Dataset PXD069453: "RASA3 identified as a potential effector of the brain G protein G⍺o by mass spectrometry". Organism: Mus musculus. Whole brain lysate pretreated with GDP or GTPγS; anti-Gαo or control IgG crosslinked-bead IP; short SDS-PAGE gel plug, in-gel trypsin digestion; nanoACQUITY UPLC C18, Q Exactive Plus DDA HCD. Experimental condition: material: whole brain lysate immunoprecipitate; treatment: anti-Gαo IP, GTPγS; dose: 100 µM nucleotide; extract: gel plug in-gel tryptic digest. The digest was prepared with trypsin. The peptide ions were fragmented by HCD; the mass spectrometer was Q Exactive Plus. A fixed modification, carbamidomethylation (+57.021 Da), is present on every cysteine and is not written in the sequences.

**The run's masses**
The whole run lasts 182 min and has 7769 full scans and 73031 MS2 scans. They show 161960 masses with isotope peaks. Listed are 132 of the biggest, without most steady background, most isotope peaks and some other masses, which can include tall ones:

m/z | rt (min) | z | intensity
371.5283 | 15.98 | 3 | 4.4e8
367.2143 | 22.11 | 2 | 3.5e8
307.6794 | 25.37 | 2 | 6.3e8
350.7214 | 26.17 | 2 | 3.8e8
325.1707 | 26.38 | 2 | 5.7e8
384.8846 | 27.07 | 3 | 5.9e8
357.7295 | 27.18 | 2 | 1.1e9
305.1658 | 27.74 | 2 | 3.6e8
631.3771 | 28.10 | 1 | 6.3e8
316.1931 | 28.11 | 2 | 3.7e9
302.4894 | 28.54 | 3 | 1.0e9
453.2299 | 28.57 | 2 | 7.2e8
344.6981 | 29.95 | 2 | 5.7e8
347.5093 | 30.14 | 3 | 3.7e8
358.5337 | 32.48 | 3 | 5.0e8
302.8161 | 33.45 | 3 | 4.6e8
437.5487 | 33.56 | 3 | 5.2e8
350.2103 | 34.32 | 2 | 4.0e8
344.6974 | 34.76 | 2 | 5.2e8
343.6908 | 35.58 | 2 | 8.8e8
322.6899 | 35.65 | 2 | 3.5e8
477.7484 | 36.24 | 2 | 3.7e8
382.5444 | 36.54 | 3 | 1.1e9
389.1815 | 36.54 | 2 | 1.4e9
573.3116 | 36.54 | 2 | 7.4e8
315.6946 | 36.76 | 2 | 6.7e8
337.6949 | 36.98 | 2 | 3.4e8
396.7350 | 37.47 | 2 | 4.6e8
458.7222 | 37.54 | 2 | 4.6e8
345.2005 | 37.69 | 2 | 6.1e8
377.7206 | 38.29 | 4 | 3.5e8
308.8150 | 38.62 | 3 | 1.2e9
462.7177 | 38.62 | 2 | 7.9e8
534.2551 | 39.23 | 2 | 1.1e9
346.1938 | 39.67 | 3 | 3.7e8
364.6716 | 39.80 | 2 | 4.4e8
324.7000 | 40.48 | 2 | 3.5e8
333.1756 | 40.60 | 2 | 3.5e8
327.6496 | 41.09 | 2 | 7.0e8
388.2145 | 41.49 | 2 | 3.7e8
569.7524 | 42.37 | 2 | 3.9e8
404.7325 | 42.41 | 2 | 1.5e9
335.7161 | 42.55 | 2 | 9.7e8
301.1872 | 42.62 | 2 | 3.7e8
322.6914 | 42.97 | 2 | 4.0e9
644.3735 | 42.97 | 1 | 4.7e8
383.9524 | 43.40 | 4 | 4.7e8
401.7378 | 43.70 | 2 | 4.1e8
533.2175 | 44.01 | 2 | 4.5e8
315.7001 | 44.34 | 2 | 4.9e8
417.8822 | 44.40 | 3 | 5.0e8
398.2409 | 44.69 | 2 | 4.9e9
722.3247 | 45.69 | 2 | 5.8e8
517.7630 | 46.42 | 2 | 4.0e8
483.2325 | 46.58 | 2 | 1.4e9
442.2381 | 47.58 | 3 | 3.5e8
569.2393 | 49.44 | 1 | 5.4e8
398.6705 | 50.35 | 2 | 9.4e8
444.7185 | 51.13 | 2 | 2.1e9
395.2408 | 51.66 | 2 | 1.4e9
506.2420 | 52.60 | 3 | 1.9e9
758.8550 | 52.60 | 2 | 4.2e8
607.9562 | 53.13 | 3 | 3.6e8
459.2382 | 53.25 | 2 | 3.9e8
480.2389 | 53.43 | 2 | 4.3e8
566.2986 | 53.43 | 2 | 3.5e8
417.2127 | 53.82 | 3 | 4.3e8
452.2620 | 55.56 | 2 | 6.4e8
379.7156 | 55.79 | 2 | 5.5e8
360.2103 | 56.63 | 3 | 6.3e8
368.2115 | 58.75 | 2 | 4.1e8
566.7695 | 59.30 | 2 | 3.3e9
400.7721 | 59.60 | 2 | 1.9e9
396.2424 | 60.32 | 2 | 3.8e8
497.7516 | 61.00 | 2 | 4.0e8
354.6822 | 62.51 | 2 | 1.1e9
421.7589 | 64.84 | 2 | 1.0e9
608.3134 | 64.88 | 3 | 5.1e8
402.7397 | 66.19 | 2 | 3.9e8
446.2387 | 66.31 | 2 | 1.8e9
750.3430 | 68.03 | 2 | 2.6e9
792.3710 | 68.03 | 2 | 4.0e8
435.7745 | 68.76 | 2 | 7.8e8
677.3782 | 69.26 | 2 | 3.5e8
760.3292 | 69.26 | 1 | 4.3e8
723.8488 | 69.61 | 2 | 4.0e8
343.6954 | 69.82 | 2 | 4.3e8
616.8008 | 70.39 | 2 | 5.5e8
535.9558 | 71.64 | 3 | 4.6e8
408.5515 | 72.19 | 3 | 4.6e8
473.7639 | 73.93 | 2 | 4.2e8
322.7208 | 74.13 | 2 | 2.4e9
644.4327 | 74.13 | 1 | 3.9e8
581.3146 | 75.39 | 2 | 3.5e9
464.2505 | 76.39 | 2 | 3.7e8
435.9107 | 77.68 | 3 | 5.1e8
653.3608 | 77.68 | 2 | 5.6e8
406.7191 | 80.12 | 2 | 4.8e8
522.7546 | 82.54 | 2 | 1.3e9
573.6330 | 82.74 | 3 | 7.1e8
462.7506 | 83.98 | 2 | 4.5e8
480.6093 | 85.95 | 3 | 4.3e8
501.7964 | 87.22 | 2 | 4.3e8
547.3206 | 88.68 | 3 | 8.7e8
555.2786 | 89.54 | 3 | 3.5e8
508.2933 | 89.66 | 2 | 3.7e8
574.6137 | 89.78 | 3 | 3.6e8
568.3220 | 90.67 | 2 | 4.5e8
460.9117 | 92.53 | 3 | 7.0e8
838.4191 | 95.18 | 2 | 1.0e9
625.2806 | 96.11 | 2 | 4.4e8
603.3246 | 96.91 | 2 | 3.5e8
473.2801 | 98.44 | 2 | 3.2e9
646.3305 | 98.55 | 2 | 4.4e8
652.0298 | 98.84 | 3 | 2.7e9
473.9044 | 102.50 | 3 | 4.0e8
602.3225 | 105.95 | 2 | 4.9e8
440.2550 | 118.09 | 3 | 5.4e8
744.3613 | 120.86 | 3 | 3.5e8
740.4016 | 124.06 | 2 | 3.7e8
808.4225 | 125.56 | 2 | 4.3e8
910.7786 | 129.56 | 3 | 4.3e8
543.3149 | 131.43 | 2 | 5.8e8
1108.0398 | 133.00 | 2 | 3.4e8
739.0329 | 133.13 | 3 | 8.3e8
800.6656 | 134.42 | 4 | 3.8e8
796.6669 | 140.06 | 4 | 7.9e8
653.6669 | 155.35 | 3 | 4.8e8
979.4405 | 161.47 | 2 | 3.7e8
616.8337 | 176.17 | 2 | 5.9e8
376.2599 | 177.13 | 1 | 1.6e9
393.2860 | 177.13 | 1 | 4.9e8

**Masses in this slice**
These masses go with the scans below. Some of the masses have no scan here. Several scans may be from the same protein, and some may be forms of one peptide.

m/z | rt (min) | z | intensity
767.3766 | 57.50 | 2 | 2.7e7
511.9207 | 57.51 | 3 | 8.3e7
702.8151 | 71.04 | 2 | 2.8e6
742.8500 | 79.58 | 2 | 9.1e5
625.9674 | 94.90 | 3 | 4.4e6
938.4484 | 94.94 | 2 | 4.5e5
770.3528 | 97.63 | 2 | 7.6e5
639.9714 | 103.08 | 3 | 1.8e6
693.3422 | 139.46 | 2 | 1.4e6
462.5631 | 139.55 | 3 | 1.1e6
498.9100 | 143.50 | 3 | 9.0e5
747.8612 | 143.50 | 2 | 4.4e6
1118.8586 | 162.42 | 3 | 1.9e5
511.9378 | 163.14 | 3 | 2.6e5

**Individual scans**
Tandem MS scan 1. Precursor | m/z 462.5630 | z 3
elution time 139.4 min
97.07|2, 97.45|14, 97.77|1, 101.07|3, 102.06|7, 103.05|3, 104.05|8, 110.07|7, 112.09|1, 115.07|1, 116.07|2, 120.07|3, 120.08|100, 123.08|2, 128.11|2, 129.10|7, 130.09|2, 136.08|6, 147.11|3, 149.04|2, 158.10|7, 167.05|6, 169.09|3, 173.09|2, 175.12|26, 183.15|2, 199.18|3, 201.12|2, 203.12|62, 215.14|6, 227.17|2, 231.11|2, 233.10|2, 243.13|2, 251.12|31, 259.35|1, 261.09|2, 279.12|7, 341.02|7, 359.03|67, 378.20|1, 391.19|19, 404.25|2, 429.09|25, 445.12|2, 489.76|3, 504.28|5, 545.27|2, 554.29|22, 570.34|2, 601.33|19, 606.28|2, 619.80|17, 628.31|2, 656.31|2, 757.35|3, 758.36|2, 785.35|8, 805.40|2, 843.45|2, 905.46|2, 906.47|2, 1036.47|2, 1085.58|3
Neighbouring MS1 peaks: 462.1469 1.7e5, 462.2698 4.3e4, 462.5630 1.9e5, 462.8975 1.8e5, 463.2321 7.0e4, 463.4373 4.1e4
What it could be:
1. FMELLEPLSER, carrying a sodium ion in place of a proton (+21.982 Da) at an undetermined site - strong, 90%
Protein: Spectrin beta chain, non-erythrocytic 1 (Sptbn1, Q62261)
Annotated peaks: 102.06: immonium E | 104.05: immonium M | 112.09: immonium R-NH3 | 120.08: immonium F | 175.12: y1 | 199.18: int(LL-CO) | 201.12: int(LS) | 215.14: int(LE-CO) | 227.17: int(LL) | 243.13: int(LE) | 251.12: a2 | 279.12: b2 | 378.20: int(E(na)LL) | 391.19: y3 | 504.28: y4 | 545.27: y9-H2O(2+) | 554.29: y9(2+) | 601.33: y5 | 619.80: y10(2+) | 656.31: b5 | 757.35: a6 | 785.35: b6 | 843.45: y7

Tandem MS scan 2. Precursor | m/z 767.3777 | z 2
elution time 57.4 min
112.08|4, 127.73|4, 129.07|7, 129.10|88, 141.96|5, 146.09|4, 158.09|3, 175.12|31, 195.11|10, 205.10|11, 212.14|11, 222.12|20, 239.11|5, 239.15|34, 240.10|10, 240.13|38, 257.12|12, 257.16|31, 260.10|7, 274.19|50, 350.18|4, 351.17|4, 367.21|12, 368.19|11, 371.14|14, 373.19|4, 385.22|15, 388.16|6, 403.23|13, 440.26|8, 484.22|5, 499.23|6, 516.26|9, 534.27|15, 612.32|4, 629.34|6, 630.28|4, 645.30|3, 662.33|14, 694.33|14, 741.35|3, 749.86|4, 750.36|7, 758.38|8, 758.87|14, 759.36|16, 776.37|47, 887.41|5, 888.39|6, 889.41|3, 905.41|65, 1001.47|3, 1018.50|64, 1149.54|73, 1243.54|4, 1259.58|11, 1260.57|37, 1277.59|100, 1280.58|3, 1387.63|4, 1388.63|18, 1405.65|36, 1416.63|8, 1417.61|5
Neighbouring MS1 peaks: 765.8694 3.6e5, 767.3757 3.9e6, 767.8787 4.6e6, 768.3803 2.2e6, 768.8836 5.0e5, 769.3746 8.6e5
What it could be:
1. KQQMLENQMEVR - very strong, 99%
Protein: Spectrin beta chain, non-erythrocytic 1 (Sptbn1, Q62261)
Annotated peaks: 158.09: y1-NH3 | 175.12: y1 | 239.15: b2-H2O | 240.13: b2-NH3 | 257.12: int(QQ) | 257.16: b2 | 260.10: int(QM) | 274.19: y2 | 367.21: b3-H2O | 368.19: b3-NH3 | 373.19: int(QML) | 385.22: b3 | 403.23: y3 | 499.23: b4-NH3 | 516.26: b4 | 534.27: y4 | 612.32: b5-NH3 | 629.34: b5 | 645.30: y5-NH3 | 662.33: y5 | 694.33: y11-H2O(2+) | 741.35: b6-NH3 | 758.38: b6 | 758.87: precursor-NH3(2+) | 776.37: y6 | 887.41: y7-H2O | 888.39: y7-NH3 | 905.41: y7 | 1001.47: y8-NH3 | 1018.50: y8 | 1149.54: y9 | 1243.54: b10-NH3 | 1259.58: y10-H2O | 1260.57: b10 | 1277.59: y10 | 1387.63: y11-H2O | 1388.63: y11-NH3 | 1405.65: y11

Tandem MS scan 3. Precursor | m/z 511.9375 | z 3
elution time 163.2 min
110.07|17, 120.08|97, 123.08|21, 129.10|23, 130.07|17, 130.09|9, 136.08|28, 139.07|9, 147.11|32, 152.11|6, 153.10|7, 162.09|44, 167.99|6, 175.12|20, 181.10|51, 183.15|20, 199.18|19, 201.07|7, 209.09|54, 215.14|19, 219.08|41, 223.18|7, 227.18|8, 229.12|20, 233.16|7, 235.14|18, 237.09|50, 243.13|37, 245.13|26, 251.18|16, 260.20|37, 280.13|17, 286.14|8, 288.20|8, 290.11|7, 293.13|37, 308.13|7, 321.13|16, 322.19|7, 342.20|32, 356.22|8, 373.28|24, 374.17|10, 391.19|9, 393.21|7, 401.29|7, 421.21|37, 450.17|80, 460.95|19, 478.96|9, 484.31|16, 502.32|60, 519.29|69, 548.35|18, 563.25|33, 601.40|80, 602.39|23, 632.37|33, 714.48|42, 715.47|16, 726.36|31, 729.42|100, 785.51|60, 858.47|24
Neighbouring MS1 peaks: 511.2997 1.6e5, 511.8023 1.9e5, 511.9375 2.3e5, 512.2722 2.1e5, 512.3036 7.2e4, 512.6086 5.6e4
What it could be:
1. (+26)-FM(ox)ELLEPLSERK - strong, 90%
Protein: Spectrin beta chain, non-erythrocytic 1 (Sptbn1, Q62261)
Annotated peaks: 120.08: immonium F | 129.10: y1-H2O | 130.09: y1-NH3 | 147.11: y1 | 293.13: a2 | 321.13: b2 | 356.22: y6-H2O(2+) | 450.17: b3 | 519.29: y4 | 563.25: b4 | 632.37: y5 | 729.42: y6 | 858.47: y7

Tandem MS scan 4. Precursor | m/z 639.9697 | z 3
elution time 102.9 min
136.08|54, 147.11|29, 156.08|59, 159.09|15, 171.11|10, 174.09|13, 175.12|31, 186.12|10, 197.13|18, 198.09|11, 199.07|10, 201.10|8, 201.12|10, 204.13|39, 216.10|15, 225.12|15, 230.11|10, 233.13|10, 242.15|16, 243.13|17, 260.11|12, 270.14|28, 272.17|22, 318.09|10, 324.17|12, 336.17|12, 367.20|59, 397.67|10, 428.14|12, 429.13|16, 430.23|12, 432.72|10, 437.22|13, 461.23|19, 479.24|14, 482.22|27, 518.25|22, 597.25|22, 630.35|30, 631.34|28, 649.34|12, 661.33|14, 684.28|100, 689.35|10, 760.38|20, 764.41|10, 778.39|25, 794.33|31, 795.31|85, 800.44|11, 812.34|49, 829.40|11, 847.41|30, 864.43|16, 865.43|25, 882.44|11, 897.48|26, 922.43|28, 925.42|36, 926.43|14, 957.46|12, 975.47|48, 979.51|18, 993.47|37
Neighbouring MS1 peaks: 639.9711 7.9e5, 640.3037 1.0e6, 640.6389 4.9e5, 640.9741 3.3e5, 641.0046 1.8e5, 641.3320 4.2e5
What it could be:
1. (ac)-WLHGLESQIQSDDYGK - moderate, 80%
2. something unlisted - very weak, 20%
Protein: Spectrin beta chain, non-erythrocytic 1 (Sptbn1, Q62261), if the peptide is right
Annotated peaks: 136.08: immonium Y | 147.11: y1 | 159.09: immonium W | 171.11: int(GL) | 186.12: y2-H2O | 198.09: int(SQ-H2O) | 201.10: a1 | 204.13: y2 | 216.10: int(SQ) | 225.12: int(LE-H2O) | 242.15: int(QI) | 243.13: int(LE) | 318.09: int(SDD) | 324.17: b2-H2O | 367.20: y3 | 397.67: y7-H2O(2+) | 437.22: int(HGLE) | 461.23: b3-H2O | 479.24: b3 | 482.22: y4 | 518.25: b4-H2O | 597.25: y5 | 631.34: b5-H2O | 649.34: b5 | 661.33: b11(2+) | 684.28: y6 | 760.38: b6-H2O | 778.39: b6 | 794.33: y7-H2O | 795.31: y7-NH3 | 812.34: y7 | 847.41: b7-H2O | 925.42: y8 | 975.47: b8-H2O | 993.47: b8

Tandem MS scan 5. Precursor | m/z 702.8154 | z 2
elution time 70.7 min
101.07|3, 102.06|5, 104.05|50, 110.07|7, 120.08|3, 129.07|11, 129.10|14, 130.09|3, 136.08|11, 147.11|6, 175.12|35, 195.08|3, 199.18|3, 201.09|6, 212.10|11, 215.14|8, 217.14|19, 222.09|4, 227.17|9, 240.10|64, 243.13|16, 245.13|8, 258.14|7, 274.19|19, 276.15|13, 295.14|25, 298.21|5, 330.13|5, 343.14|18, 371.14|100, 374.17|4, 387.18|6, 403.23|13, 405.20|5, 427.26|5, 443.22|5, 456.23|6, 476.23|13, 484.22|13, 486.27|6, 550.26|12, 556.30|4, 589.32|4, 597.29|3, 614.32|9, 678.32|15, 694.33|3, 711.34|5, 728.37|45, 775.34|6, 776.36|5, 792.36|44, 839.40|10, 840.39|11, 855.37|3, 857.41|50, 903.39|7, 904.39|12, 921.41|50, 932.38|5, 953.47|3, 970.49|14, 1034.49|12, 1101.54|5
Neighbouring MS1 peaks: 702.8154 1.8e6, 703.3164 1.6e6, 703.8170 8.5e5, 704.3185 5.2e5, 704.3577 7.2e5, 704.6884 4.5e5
Against scan 2, the neutral mass is about 129.12 Da lighter. Recurring here: scan 2's y1, y2 and y3.
What it could be:
1. (pyro)-QQMLENQM(ox)EVR - very strong, 99%
Protein: Spectrin beta chain, non-erythrocytic 1 (Sptbn1, Q62261)
Annotated peaks: 101.07: immonium Q | 102.06: immonium E | 104.05: immonium M | 175.12: y1 | 212.10: a2 | 215.14: int(LE-CO) | 217.14: int(ML-CO) | 222.09: b2-H2O | 240.10: b2 | 243.13: int(LE) | 245.13: int(ML) | 274.19: y2 | 343.14: a3 | 371.14: b3 | 374.17: int(MLE) | 403.23: y3 | 456.23: a4 | 484.22: b4 | 486.27: y4-CH4SO | 550.26: y4 | 614.32: y5-CH4SO | 678.32: y5 | 728.37: y6-CH4SO | 775.34: y6-NH3 | 792.36: y6 | 857.41: y7-CH4SO | 903.39: y7-H2O | 904.39: y7-NH3 | 921.41: y7 | 970.49: y8-CH4SO | 1034.49: y8 | 1101.54: y9-CH4SO

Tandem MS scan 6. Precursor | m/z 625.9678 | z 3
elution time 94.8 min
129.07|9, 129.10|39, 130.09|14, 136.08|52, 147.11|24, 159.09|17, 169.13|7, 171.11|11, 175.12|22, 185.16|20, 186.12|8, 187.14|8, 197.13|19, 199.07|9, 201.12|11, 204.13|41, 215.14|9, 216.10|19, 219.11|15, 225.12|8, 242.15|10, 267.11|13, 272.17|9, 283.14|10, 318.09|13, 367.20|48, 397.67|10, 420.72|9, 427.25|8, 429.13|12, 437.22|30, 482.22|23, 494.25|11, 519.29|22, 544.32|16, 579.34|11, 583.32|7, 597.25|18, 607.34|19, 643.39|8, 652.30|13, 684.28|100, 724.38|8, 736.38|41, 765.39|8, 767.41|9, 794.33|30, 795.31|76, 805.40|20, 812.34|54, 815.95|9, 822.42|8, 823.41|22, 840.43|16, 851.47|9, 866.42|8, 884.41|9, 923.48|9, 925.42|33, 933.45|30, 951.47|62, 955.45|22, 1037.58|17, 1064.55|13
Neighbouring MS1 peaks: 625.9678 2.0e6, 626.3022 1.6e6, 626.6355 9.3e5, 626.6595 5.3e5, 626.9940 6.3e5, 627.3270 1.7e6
What it could be:
1. WLHGLESQIQSDDYGK - very strong, 99%
Protein: Spectrin beta chain, non-erythrocytic 1 (Sptbn1, Q62261)
Annotated peaks: 129.10: y1-H2O | 130.09: y1-NH3 | 136.08: immonium Y | 147.11: y1 | 159.09: immonium W | 171.11: int(GL) | 186.12: y2-H2O | 204.13: y2 | 216.10: int(SQ) | 242.15: int(QI) | 272.17: a2 | 318.09: int(SDD) | 367.20: y3 | 397.67: y7-H2O(2+) | 482.22: y4 | 494.25: b4 | 579.34: a5 | 597.25: y5 | 607.34: b5 | 684.28: y6 | 736.38: b6 | 794.33: y7-H2O | 795.31: y7-NH3 | 805.40: b7-H2O | 812.34: y7 | 823.41: b7 | 923.48: a8 | 925.42: y8 | 933.45: b8-H2O | 951.47: b8 | 1064.55: b9

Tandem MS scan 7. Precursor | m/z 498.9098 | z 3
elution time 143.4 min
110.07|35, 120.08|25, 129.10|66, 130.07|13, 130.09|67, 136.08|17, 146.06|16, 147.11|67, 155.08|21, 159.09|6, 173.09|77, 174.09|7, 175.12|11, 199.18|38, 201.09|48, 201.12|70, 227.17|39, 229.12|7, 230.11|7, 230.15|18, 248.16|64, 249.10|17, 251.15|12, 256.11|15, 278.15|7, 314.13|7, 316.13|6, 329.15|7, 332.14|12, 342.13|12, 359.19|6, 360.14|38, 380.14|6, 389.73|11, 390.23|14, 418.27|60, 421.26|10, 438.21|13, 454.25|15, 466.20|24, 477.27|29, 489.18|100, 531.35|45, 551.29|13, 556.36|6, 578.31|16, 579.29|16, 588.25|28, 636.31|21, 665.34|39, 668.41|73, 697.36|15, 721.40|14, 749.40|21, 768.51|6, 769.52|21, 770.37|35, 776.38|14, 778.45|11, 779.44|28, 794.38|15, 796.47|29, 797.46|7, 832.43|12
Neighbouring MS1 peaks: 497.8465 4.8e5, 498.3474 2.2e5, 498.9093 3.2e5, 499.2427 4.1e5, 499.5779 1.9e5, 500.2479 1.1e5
What it could be:
1. (+26)-MW(ox)EVLESTTQTK - weak, 45%
2. (+26)-M(ox)WEVLESTTQTK - weak, 45%
3. something unlisted - very weak, 10%
These differ only in where the modification sits.
Protein: Spectrin beta chain, non-erythrocytic 1 (Sptbn1, Q62261)
Annotated peaks (top candidate): 129.10: y1-H2O | 130.09: y1-NH3 | 147.11: y1 | 159.09: immonium W | 230.15: y2-H2O | 248.16: y2 | 332.14: a2 | 342.13: b2-H2O | 359.19: y3-NH3 | 360.14: b2 | 477.27: y4 | 489.18: b3 | 578.31: y5 | 588.25: b4 | 665.34: y6 | 776.38: y7-H2O | 794.38: y7

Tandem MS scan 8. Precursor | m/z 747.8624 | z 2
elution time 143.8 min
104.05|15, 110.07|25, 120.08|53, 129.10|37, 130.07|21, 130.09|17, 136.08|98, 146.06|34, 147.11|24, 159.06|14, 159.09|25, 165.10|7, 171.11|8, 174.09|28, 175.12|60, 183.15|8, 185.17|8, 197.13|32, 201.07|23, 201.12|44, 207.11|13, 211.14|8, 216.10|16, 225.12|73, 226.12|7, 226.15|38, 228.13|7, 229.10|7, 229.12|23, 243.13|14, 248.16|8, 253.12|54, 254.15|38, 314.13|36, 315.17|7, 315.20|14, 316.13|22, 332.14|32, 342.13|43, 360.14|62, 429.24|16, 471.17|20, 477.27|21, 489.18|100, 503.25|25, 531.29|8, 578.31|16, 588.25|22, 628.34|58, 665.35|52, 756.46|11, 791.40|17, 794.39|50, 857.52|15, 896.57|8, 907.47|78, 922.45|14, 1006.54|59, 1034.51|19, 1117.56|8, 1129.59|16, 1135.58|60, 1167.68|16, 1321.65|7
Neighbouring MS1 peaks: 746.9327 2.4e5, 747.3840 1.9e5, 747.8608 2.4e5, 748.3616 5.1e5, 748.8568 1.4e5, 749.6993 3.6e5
What it could be:
1. (+26)-M(ox)WEVLESTTQTK - weak, 55%
2. (+26)-MW(ox)EVLESTTQTK - very weak, 15%
3. something unlisted - very weak, 30%
These differ only in where the modification sits.
Protein: Spectrin beta chain, non-erythrocytic 1 (Sptbn1, Q62261), if the peptide is right
Annotated peaks (top candidate): 104.05: immonium M | 129.10: y1-H2O | 130.09: y1-NH3 | 146.06: a1 | 147.11: y1 | 159.09: immonium W | 201.12: int(EV-CO) | 225.12: int(LE-H2O) | 229.12: int(EV) | 243.13: int(LE) | 248.16: y2 | 316.13: int(WE) | 332.14: a2 | 342.13: b2-H2O | 360.14: b2 | 471.17: b3-H2O | 477.27: y4 | 489.18: b3 | 578.31: y5 | 588.25: b4 | 665.35: y6 | 794.39: y7 | 907.47: y8 | 1006.54: y9 | 1117.56: y10-H2O | 1135.58: y10 | 1321.65: y11

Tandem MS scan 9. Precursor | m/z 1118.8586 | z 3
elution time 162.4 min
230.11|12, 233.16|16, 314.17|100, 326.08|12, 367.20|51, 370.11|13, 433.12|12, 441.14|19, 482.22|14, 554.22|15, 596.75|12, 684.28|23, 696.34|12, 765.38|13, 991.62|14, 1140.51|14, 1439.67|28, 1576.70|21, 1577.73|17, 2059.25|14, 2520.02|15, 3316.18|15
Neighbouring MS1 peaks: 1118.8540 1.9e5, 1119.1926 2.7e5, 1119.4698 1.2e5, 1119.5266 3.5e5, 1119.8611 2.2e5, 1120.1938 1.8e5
Compared with scan 6, this peptide measures about 1478.67 Da heavier. Recurring here: scan 6's y3, y4 and y6.
What it could be:
1. AELFTQSCADLDKWLHGLESQIQSDDYGK - strong, 90%
Protein: Spectrin beta chain, non-erythrocytic 1 (Sptbn1, Q62261)
Annotated peaks: 230.11: int(TQ) | 314.17: b3 | 367.20: y3 | 482.22: y4 | 684.28: y6 | 1140.51: y10 | 1439.67: y13 | 1576.70: y14 | 1577.73: y27(2+)

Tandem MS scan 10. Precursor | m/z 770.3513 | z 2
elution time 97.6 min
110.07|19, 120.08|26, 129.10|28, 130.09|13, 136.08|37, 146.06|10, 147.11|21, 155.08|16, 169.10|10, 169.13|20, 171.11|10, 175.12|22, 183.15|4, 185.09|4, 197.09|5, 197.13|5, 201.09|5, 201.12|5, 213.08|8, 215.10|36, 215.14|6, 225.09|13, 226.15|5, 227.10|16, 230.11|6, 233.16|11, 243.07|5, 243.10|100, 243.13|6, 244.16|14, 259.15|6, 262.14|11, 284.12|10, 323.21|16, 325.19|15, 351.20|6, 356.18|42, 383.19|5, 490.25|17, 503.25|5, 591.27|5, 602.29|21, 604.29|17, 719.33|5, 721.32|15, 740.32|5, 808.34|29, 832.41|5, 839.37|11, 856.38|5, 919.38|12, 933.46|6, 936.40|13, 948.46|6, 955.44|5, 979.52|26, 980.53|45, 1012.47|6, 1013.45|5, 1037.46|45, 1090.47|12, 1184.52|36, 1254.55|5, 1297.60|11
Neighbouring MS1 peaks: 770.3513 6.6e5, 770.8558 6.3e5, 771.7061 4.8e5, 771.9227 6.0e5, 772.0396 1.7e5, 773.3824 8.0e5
What it could be:
1. (ac)-AELFTQSCADLDK - strong, 85%
2. something unlisted - very weak, 15%
Protein: Spectrin beta chain, non-erythrocytic 1 (Sptbn1, Q62261)
Annotated peaks: 120.08: immonium F | 129.10: y1-H2O | 130.09: y1-NH3 | 147.11: y1 | 215.10: a2 | 215.14: int(EL-CO) | 225.09: b2-H2O | 230.11: int(TQ) | 243.10: b2 | 243.13: int(EL) | 262.14: y2 | 356.18: b3 | 490.25: y4 | 503.25: b4 | 604.29: b5 | 721.32: y6 | 808.34: y7 | 919.38: y8-NH3 | 936.40: y8 | 1037.46: y9 | 1184.52: y10 | 1297.60: y11

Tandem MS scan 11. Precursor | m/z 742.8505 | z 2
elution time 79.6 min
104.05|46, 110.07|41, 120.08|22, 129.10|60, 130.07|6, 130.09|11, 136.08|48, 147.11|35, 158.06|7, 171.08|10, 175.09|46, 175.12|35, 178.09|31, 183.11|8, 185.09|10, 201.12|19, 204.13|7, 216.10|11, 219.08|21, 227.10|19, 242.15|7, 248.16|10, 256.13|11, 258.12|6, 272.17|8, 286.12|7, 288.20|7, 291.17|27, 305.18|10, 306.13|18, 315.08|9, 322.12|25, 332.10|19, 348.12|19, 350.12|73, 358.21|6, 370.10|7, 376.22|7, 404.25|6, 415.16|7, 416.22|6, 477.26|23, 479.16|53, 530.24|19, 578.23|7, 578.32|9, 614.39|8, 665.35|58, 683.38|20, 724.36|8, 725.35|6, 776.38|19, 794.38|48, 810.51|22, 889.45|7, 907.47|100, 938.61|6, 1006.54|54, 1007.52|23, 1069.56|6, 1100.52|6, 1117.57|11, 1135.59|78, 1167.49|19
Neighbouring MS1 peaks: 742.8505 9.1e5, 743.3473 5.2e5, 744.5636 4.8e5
What it could be:
1. MW(diox)EVLESTTQTK - weak, 50%
2. M(diox)WEVLESTTQTK - weak, 40%
These differ only in where the modification sits.
Protein: Spectrin beta chain, non-erythrocytic 1 (Sptbn1, Q62261)
Annotated peaks (top candidate): 104.05: immonium M | 129.10: y1-H2O | 130.09: y1-NH3 | 147.11: y1 | 248.16: y2 | 322.12: a2 | 332.10: b2-H2O | 348.12: int(W(diox)E) | 350.12: b2 | 358.21: y3-H2O | 376.22: y3 | 477.26: y4 | 479.16: b3 | 578.23: b4 | 578.32: y5 | 665.35: y6 | 776.38: y7-H2O | 794.38: y7 | 889.45: y8-H2O | 907.47: y8 | 1006.54: y9 | 1117.57: y10-H2O | 1135.59: y10

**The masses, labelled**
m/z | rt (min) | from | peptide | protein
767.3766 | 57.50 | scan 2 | KQQMLENQMEVR | Sptbn1
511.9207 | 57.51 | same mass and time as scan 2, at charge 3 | KQQMLENQMEVR | Sptbn1
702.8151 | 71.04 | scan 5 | (pyro)-QQMLENQM(ox)EVR | Sptbn1
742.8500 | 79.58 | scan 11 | MW(diox)EVLESTTQTK (site uncertain) | Sptbn1
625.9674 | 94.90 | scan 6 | WLHGLESQIQSDDYGK | Sptbn1
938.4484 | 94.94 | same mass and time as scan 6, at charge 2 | WLHGLESQIQSDDYGK | Sptbn1
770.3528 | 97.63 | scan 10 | (ac)-AELFTQSCADLDK | Sptbn1
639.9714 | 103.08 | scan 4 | (ac)-WLHGLESQIQSDDYGK (uncertain) | Sptbn1, if the peptide is right
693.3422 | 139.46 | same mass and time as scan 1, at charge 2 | FMELLEPLSER, carrying a sodium ion in place of a proton (+21.982 Da) at an undetermined site | Sptbn1
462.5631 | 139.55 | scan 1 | FMELLEPLSER with a sodium ion in place of a proton (+21.982 Da) (unlocalised) | Sptbn1
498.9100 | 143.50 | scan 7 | (+26)-MW(ox)EVLESTTQTK (site uncertain) | Sptbn1
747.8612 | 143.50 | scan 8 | (+26)-M(ox)WEVLESTTQTK (uncertain) | Sptbn1, if the peptide is right
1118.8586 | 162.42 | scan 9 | AELFTQSCADLDKWLHGLESQIQSDDYGK | Sptbn1
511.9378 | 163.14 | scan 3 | (+26)-FM(ox)ELLEPLSERK | Sptbn1

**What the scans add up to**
- Scans 1, 2, 3, 5, 6, 7, 9, 10 and 11: 8 peptides of Spectrin beta chain, non-erythrocytic 1 (Sptbn1, Q62261). These scans cover residues 1361-1372, 1382-1410, 1421-1432 and 1467-1478 of its 2363 residues. Scans 4 and 8 may belong here too.